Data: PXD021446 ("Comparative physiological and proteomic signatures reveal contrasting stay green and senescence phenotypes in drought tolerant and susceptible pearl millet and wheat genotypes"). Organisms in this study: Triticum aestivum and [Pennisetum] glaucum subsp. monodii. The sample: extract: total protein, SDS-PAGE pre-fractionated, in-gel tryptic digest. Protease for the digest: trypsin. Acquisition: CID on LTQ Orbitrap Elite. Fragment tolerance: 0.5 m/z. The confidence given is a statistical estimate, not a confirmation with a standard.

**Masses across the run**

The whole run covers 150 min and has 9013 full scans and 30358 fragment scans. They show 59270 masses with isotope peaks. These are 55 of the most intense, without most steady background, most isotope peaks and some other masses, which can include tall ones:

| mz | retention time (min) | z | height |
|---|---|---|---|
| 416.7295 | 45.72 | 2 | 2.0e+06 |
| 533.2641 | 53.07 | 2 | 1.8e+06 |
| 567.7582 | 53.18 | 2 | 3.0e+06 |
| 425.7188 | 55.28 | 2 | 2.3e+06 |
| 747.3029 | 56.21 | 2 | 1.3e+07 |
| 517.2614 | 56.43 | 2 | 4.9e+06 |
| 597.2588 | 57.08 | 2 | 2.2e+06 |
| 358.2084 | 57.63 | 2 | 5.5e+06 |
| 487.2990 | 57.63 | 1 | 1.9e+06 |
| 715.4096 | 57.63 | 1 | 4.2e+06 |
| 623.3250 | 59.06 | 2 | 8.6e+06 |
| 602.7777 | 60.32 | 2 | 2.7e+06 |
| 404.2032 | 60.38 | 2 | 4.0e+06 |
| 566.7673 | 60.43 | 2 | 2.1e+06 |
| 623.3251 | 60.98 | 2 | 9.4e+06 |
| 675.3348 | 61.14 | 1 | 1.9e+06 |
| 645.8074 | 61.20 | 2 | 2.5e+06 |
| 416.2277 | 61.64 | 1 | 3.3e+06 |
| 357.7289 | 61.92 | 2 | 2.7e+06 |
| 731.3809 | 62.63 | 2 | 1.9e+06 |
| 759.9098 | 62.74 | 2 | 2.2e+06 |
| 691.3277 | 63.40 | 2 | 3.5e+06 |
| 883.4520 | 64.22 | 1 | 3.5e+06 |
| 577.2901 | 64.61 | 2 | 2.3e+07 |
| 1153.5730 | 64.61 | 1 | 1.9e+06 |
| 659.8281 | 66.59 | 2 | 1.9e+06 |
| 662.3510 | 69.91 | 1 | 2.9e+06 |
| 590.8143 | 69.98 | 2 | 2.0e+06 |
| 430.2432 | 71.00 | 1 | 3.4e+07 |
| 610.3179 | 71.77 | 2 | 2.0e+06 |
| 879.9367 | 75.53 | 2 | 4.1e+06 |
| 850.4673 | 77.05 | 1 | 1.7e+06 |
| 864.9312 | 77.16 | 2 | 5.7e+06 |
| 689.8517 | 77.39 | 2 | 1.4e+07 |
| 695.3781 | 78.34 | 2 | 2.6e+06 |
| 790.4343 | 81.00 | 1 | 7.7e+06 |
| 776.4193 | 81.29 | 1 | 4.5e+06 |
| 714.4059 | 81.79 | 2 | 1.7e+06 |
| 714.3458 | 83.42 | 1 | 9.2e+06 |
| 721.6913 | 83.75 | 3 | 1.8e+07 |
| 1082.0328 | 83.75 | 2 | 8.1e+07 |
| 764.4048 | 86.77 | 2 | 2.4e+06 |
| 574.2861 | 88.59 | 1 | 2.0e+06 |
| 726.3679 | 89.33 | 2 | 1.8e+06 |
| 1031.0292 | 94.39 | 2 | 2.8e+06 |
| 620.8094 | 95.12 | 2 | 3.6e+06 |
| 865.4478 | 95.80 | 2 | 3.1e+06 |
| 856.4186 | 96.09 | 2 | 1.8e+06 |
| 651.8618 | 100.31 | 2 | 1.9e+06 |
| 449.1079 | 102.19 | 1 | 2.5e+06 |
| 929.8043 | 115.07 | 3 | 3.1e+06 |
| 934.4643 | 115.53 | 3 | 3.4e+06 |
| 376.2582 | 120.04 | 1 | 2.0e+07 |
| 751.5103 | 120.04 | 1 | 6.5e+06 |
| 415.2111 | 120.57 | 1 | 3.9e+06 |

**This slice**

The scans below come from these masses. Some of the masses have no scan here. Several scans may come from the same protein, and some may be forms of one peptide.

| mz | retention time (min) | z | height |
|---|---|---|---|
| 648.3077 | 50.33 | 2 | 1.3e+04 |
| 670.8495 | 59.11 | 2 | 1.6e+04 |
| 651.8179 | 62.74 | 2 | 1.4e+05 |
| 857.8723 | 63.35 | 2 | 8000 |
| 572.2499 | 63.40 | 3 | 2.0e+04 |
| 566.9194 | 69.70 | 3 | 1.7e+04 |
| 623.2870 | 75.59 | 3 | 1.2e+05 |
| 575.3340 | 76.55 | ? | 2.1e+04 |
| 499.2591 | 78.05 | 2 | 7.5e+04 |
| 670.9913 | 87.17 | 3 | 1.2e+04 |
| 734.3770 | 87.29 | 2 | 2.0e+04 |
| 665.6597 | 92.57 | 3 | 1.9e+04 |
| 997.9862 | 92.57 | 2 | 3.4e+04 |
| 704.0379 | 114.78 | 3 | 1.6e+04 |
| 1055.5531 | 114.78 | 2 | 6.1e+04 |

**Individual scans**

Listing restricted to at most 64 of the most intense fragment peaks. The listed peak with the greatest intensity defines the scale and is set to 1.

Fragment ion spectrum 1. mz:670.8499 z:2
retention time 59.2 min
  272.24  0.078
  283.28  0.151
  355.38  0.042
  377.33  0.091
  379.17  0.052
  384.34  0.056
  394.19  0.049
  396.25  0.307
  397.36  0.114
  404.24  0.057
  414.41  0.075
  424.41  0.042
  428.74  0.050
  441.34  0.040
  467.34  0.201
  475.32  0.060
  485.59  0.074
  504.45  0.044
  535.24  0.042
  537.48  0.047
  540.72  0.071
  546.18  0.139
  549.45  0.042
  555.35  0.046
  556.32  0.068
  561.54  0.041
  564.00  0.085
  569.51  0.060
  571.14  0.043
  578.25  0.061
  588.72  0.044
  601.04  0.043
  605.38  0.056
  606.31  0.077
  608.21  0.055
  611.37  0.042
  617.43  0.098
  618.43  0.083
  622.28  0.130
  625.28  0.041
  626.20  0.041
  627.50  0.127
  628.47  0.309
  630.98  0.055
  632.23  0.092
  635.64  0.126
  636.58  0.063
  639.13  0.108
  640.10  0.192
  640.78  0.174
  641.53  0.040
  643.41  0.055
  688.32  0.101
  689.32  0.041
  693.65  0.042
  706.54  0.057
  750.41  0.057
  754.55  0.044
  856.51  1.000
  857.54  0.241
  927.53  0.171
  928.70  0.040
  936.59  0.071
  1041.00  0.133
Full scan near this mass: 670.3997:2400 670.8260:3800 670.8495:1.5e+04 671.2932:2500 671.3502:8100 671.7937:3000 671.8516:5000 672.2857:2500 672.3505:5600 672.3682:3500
Explained peaks:
404.24 y_4
475.32 y_5
546.18 y_6
617.43 y_7
688.32 y_8
856.51 y_10
927.53 y_11
414.41 b_3
283.28 b_2-H2O
396.25 b_3-H2O
467.34 b_4-H2O
706.54 b_7-H2O
689.32 y_8 isotope
857.54 y_10 isotope
928.70 y_11 isotope
Peptide call: EK[+43.0058]LAPAAAAAGDGR
Probability correct: 0.90
Protein: TBCC domain-containing protein 1 (CFC21_083059, A0A9R1I755, Triticum aestivum)

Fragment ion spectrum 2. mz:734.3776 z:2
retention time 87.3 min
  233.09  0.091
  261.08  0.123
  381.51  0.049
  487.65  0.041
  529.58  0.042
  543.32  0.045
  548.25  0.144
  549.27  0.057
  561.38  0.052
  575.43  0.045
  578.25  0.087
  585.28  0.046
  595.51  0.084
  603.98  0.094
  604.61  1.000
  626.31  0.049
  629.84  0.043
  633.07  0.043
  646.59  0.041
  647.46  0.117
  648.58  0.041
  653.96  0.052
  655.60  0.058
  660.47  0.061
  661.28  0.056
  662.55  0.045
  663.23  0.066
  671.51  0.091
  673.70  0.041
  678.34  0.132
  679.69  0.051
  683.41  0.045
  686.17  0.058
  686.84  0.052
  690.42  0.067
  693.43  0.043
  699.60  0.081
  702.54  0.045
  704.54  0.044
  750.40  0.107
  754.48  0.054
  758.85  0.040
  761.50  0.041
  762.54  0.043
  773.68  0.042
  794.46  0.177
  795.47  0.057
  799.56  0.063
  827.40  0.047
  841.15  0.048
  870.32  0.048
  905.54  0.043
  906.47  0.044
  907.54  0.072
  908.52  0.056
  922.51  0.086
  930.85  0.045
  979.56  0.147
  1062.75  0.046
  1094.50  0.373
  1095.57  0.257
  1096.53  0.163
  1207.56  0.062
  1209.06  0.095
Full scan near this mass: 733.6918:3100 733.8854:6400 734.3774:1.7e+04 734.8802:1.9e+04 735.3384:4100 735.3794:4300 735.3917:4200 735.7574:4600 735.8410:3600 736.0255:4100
Explained peaks:
548.25 y_6
647.46 y_7
794.46 y_8
1094.50 y_11
1207.56 y_12
604.61 y_12^2+
261.08 b_2
906.47 y_9-NH3
595.51 y_12-H2O^2+
233.09 a_2
549.27 y_6 isotope
648.58 y_7 isotope
795.47 y_8 isotope
1095.57 y_11 isotope
Peptide call: LFINGEFVDAASGK
Probability correct: 0.90
Protein: Aldehyde dehydrogenase 1 (CFC21_035382, A0A9R1JML9, Triticum aestivum)

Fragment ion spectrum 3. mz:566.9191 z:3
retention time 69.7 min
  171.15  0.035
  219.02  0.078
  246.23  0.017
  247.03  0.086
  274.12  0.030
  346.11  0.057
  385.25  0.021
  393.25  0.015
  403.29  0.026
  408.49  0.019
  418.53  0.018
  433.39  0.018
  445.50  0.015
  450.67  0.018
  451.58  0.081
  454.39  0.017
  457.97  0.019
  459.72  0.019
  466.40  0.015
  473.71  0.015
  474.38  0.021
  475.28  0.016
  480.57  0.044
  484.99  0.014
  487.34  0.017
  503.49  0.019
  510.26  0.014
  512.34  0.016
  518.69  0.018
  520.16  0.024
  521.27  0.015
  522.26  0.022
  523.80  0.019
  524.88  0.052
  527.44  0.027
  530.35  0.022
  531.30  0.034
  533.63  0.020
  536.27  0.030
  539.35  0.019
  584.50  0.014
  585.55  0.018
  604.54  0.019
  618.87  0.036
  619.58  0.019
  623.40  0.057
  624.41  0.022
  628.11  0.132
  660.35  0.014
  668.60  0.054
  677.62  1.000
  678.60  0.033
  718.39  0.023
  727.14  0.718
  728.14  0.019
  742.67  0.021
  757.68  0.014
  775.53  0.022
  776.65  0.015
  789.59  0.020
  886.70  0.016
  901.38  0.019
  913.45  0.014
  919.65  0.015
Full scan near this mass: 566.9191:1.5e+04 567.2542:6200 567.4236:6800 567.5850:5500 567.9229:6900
Explained peaks:
274.12 y_2
403.29 y_3
623.40 y_5
451.58 y_7^2+
628.11 y_10^2+
677.62 y_11^2+
727.14 y_12^2+
247.03 b_2
346.11 b_3
385.25 y_3-H2O
618.87 y_10-H2O^2+
219.02 a_2
624.41 y_5 isotope
Peptide call: DMVVESHDYGYEVR
Probability correct: 0.99
Protein: hydroperoxide dehydratase (CFC21_073680, A0A9R1HLW6, Triticum aestivum)

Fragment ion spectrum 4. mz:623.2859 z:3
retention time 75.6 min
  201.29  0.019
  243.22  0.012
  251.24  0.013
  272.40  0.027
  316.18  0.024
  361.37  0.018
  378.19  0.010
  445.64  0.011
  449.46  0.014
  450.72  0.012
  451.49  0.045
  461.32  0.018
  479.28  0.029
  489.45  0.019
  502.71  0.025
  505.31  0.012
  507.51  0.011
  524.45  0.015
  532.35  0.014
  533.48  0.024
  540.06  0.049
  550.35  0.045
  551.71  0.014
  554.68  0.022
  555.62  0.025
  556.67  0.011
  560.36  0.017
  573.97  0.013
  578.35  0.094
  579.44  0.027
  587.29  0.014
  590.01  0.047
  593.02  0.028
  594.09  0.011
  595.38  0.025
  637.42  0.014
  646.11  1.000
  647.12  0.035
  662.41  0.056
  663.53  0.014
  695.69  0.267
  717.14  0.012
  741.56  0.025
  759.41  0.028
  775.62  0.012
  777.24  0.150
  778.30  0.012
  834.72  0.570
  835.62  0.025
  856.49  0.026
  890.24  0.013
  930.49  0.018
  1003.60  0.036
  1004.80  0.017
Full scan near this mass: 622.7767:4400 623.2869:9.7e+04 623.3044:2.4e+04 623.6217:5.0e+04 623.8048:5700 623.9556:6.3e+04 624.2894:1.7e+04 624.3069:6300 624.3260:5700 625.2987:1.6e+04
Explained peaks:
662.41 y_6
540.06 y_9^2+
646.11 y_11^2+
695.69 y_12^2+
777.24 y_13^2+
834.72 y_14^2+
316.18 b_3
479.28 b_4
578.35 b_5
550.35 a_5
579.44 b_5 isotope
663.53 y_6 isotope
Peptide call: AEDYVPDRFLGEDGER
Probability correct: 0.99
Protein: hydroperoxide dehydratase (CFC21_073680, A0A9R1HLW6, Triticum aestivum)

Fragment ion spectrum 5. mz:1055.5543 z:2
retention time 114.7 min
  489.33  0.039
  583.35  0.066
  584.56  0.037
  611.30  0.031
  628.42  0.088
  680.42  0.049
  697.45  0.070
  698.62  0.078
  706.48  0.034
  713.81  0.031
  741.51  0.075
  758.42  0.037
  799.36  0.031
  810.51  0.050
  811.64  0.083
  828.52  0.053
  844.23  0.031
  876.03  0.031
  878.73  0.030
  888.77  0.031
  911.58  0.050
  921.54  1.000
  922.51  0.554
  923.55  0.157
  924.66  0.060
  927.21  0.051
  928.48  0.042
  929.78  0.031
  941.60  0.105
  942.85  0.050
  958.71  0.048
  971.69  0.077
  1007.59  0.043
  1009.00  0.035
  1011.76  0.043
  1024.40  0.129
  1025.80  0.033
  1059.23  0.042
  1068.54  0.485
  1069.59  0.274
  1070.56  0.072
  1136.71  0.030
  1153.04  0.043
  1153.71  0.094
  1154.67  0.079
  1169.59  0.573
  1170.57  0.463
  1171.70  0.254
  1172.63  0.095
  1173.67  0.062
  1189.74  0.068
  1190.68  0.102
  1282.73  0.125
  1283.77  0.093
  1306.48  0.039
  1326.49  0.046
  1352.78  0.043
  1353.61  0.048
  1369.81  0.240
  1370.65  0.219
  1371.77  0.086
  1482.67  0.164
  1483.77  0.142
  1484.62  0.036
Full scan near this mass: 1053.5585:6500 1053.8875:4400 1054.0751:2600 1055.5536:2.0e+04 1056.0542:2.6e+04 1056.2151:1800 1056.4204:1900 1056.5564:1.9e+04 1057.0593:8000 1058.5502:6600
Explained peaks:
489.33 y_4
921.54 y_8
1068.54 y_9
1169.59 y_10
1282.73 y_11
1369.81 y_12
1482.67 y_13
628.42 b_6
741.51 b_7
828.52 b_8
941.60 b_9
1189.74 b_11
1352.78 y_12-NH3
611.30 b_6-NH3
810.51 b_8-H2O
922.51 y_8 isotope
1069.59 y_9 isotope
1170.57 y_10 isotope
1283.77 y_11 isotope
1370.65 y_12 isotope
1483.77 y_13 isotope
Peptide call: LDTNAILSLTFPSTFWAGR
Probability correct: 0.90
Protein: Thaumatin-like protein (CFC21_070366, A0A9R1HFI9, Triticum aestivum)

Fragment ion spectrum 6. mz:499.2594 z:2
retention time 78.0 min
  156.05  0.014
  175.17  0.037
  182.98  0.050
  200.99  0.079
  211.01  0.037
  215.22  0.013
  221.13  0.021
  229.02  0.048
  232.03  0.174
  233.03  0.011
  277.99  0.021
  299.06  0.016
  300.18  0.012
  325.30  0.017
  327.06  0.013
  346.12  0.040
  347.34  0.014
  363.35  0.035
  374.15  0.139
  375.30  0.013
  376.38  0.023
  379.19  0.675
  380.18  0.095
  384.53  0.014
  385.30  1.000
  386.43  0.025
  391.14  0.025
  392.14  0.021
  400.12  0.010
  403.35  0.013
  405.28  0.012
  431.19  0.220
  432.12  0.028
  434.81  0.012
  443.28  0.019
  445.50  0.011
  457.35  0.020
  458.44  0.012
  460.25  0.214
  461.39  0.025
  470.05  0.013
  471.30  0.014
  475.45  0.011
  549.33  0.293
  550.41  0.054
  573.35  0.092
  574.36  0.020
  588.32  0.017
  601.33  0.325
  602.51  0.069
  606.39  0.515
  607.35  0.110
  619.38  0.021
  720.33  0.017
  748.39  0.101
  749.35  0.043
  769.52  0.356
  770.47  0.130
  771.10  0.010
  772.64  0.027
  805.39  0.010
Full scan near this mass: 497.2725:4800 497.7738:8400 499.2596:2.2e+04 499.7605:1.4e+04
Explained peaks:
175.17 y_1
232.03 y_2
379.19 y_3
549.33 y_5
606.39 y_6
769.52 y_7
385.30 y_7^2+
229.02 b_2
619.38 b_6
211.01 b_2-H2O
374.15 b_3-H2O
431.19 b_4-H2O
601.33 b_6-H2O
748.39 b_7-H2O
375.30 b_3-H2O isotope
380.18 y_3 isotope
432.12 b_4-H2O isotope
550.41 y_5 isotope
602.51 b_6-H2O isotope
607.35 y_6 isotope
749.35 b_7-H2O isotope
770.47 y_7 isotope
Peptide call: EVYGGLFGR
Probability correct: 0.99
Protein: hydroperoxide dehydratase (CFC21_073680, A0A9R1HLW6, Triticum aestivum)

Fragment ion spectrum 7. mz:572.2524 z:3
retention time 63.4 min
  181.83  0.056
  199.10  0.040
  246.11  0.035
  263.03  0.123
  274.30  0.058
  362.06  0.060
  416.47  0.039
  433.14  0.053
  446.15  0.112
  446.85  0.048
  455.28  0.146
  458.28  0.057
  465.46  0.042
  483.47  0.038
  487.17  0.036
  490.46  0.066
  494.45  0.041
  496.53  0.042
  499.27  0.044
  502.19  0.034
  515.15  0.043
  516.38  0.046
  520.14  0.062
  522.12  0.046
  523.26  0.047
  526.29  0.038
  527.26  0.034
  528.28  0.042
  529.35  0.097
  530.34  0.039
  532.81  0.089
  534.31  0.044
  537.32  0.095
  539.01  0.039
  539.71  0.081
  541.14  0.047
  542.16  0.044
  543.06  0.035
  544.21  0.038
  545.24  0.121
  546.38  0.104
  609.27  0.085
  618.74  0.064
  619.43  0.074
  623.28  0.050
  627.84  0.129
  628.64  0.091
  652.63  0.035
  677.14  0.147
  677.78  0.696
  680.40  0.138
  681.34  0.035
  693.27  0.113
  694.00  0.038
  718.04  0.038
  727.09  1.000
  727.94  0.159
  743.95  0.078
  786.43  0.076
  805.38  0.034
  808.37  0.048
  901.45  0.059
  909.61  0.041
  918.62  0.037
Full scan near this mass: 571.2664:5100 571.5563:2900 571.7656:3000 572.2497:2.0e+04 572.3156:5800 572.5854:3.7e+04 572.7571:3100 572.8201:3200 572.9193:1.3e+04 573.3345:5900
Against scan 3, this peptide measures about 16.00 Da heavier. Shared peaks include that scan's y_2, y_5, y_10^2+, y_11^2+ and y_12^2+. Moved by the same mass: scan 3's b_2 to 263.03, b_3 to 362.06.
Explained peaks:
274.30 y_2
623.28 y_5
786.43 y_6
901.45 y_7
627.84 y_10^2+
677.78 y_11^2+
727.09 y_12^2+
263.03 b_2
362.06 b_3
Peptide call: DM[+15.9949]VVESHDYGYEVR
Probability correct: 0.99
Protein: hydroperoxide dehydratase (CFC21_073680, A0A9R1HLW6, Triticum aestivum)

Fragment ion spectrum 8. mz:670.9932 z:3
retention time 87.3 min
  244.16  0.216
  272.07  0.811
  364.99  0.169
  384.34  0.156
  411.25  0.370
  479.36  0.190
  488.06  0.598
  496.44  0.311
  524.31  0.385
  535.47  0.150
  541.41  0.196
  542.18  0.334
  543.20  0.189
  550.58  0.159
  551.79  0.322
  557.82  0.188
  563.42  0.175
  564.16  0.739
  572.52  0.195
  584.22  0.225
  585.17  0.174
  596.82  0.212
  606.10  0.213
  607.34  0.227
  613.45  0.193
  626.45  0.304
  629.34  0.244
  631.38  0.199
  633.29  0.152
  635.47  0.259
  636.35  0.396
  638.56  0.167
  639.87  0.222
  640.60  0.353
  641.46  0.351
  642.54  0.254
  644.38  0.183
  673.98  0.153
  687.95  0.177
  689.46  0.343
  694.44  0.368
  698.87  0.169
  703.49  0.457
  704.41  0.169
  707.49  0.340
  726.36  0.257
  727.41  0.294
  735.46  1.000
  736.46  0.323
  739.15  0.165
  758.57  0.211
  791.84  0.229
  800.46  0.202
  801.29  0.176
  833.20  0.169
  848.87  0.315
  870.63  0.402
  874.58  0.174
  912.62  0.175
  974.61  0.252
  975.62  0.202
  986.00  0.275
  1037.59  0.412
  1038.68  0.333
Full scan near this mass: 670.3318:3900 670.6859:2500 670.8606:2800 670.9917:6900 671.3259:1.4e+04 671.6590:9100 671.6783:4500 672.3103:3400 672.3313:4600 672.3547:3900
Explained peaks:
272.07 y_2
974.61 y_8
488.06 y_8^2+
551.79 y_9^2+
633.29 y_10^2+
735.46 y_12^2+
791.84 y_13^2+
848.87 y_14^2+
542.18 b_5
689.46 b_6
1037.59 b_9
727.41 b_13^2+
870.63 b_15^2+
524.31 b_5-H2O
1038.68 b_9 isotope
Peptide call: EGELLFGYQPM[+15.9949]ATK[+43.0058]DPR
Probability correct: 0.80
Protein: hydroperoxide dehydratase (CFC21_073680, A0A9R1HLW6, Triticum aestivum), if the peptide is right

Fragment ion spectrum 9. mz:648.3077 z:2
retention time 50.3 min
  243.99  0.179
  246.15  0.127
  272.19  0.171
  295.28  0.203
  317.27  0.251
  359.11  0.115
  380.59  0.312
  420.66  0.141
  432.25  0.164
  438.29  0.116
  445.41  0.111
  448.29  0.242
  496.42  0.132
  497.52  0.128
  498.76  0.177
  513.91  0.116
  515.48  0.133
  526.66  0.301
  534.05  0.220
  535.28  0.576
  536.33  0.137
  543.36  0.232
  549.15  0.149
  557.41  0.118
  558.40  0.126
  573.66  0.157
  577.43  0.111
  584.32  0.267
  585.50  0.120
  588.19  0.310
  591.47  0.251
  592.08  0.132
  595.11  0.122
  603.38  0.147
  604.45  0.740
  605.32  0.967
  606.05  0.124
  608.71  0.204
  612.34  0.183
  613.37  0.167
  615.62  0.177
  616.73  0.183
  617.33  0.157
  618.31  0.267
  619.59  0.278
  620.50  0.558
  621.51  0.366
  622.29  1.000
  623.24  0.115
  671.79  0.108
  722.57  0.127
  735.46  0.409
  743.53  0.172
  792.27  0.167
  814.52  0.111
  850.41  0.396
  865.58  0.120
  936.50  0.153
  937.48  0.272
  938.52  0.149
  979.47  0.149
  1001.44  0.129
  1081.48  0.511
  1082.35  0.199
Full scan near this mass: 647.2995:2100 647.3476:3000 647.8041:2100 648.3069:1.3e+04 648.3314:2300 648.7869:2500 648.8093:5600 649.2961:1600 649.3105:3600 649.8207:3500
Explained peaks:
448.29 y_4
535.28 y_5
622.29 y_6
735.46 y_7
850.41 y_8
937.48 y_9
1081.48 y_11
272.19 b_3
605.32 y_6-NH3
543.36 b_6-H2O
536.33 y_5 isotope
623.24 y_6 isotope
938.52 y_9 isotope
1082.35 y_11 isotope
Peptide call: LTGSSDLSSGSER
Probability correct: 0.99
Protein: ZFYVE26-like TPR repeats domain-containing protein (LOC123070034, A0A077RY34, Triticum aestivum)

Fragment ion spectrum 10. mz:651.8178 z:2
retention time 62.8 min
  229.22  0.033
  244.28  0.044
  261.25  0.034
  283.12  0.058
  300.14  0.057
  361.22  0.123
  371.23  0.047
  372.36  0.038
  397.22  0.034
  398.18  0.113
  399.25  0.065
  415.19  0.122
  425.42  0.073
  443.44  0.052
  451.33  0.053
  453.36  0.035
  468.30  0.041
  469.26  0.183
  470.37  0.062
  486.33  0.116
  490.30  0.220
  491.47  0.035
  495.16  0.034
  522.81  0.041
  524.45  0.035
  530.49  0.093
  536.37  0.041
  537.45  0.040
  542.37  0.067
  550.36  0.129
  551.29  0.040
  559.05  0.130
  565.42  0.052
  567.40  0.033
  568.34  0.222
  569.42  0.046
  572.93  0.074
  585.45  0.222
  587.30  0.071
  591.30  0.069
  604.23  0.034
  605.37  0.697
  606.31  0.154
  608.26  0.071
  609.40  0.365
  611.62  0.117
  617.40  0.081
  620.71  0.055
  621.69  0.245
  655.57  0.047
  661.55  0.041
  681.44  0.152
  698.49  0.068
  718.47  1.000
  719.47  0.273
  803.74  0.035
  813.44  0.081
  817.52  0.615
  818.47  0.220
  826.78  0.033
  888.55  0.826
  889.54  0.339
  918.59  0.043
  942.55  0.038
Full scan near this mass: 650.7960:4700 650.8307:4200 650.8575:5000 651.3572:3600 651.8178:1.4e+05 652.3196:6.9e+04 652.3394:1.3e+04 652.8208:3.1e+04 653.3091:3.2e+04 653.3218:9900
Explained peaks:
361.22 y_3
490.30 y_4
605.37 y_5
718.47 y_6
817.52 y_7
888.55 y_8
530.49 y_9^2+
559.05 y_10^2+
244.28 b_3
415.19 b_4
486.33 b_5
585.45 b_6
698.49 b_7
813.44 b_8
942.55 b_9
587.30 y_5-H2O
397.22 b_4-H2O
398.18 b_4-NH3
468.30 b_5-H2O
469.26 b_5-NH3
567.40 b_6-H2O
568.34 b_6-NH3
681.44 b_7-NH3
470.37 b_5-NH3 isotope
491.47 y_4 isotope
569.42 b_6-NH3 isotope
606.31 y_5 isotope
719.47 y_6 isotope
818.47 y_7 isotope
889.54 y_8 isotope
Peptide call: DAGK[+43.0058]AVIDEGER
Probability correct: 0.90
Protein: hydroperoxide dehydratase (CFC21_073680, A0A9R1HLW6, Triticum aestivum)

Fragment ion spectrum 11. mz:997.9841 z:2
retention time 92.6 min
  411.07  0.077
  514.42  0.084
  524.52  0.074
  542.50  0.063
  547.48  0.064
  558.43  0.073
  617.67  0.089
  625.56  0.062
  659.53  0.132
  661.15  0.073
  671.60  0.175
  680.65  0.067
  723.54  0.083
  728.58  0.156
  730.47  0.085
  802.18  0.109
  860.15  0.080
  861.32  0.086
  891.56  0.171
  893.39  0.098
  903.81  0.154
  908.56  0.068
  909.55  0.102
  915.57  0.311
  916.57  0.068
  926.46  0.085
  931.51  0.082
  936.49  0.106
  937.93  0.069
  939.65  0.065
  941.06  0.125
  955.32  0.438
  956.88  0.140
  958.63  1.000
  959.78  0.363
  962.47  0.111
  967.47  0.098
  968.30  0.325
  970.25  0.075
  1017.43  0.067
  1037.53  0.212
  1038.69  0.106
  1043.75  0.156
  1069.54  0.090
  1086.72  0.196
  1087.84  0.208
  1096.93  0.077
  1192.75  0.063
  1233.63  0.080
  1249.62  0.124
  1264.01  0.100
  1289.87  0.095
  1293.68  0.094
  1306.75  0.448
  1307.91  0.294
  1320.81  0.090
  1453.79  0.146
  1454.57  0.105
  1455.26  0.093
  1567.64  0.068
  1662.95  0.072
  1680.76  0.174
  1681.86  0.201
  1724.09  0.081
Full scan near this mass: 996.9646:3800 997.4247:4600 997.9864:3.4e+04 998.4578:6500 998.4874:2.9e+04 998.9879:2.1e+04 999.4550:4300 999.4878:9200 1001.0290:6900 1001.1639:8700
Explained peaks:
558.43 y_4
659.53 y_5
730.47 y_6
861.32 y_7
958.63 y_8
1086.72 y_9
1249.62 y_10
625.56 y_10^2+
1306.75 y_11
1453.79 y_12
542.50 b_5
909.55 b_8
1037.53 b_9
1724.09 b_15
1069.54 y_9-NH3
1662.95 y_14-NH3
524.52 b_5-H2O
671.60 b_6-H2O
728.58 b_7-H2O
891.56 b_8-H2O
514.42 a_5
959.78 y_8 isotope
1038.69 b_9 isotope
1307.91 y_11 isotope
Peptide call: EGELLFGYQPMATK[+43.0058]DPR
Probability correct: 0.85
Protein: hydroperoxide dehydratase (CFC21_073680, A0A9R1HLW6, Triticum aestivum)

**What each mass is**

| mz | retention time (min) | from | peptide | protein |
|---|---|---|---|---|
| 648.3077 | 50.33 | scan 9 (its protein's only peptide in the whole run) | LTGSSDLSSGSER | ZFYVE26-like TPR repeats domain-containing protein (A0A077RY34) (rests on one peptide) |
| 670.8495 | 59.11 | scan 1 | EK[+43.0058]LAPAAAAAGDGR | TBCC domain-containing protein 1 (A0A9R1I755) |
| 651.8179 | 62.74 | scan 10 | DAGK[+43.0058]AVIDEGER | hydroperoxide dehydratase (A0A9R1HLW6) |
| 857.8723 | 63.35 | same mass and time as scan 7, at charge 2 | DM[+15.9949]VVESHDYGYEVR | hydroperoxide dehydratase (A0A9R1HLW6) |
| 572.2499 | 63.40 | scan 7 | DM[+15.9949]VVESHDYGYEVR | hydroperoxide dehydratase (A0A9R1HLW6) |
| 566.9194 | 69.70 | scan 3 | DMVVESHDYGYEVR | hydroperoxide dehydratase (A0A9R1HLW6) |
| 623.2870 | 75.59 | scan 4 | AEDYVPDRFLGEDGER | hydroperoxide dehydratase (A0A9R1HLW6) |
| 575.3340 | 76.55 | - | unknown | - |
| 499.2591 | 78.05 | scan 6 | EVYGGLFGR | hydroperoxide dehydratase (A0A9R1HLW6) |
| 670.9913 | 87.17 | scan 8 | EGELLFGYQPM[+15.9949]ATK[+43.0058]DPR (uncertain) | hydroperoxide dehydratase (A0A9R1HLW6), if the peptide is right |
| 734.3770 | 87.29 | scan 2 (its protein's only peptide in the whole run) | LFINGEFVDAASGK | Aldehyde dehydrogenase 1 (A0A9R1JML9) (rests on one peptide) |
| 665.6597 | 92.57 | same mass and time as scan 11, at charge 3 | EGELLFGYQPMATK[+43.0058]DPR | hydroperoxide dehydratase (A0A9R1HLW6) |
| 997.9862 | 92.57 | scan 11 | EGELLFGYQPMATK[+43.0058]DPR | hydroperoxide dehydratase (A0A9R1HLW6) |
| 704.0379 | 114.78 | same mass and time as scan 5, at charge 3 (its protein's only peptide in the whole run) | LDTNAILSLTFPSTFWAGR | Thaumatin-like protein (A0A9R1HFI9) (rests on one peptide) |
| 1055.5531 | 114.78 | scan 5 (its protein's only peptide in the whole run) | LDTNAILSLTFPSTFWAGR | Thaumatin-like protein (A0A9R1HFI9) (rests on one peptide) |

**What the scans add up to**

- Scans 3, 4, 6, 7, 10 and 11: 5 peptides of hydroperoxide dehydratase (CFC21_073680, A0A9R1HLW6, Triticum aestivum). These scans cover residues 180-188, 286-297, 393-423 and 428-443 of its 513 residues. Scan 8 may belong here too.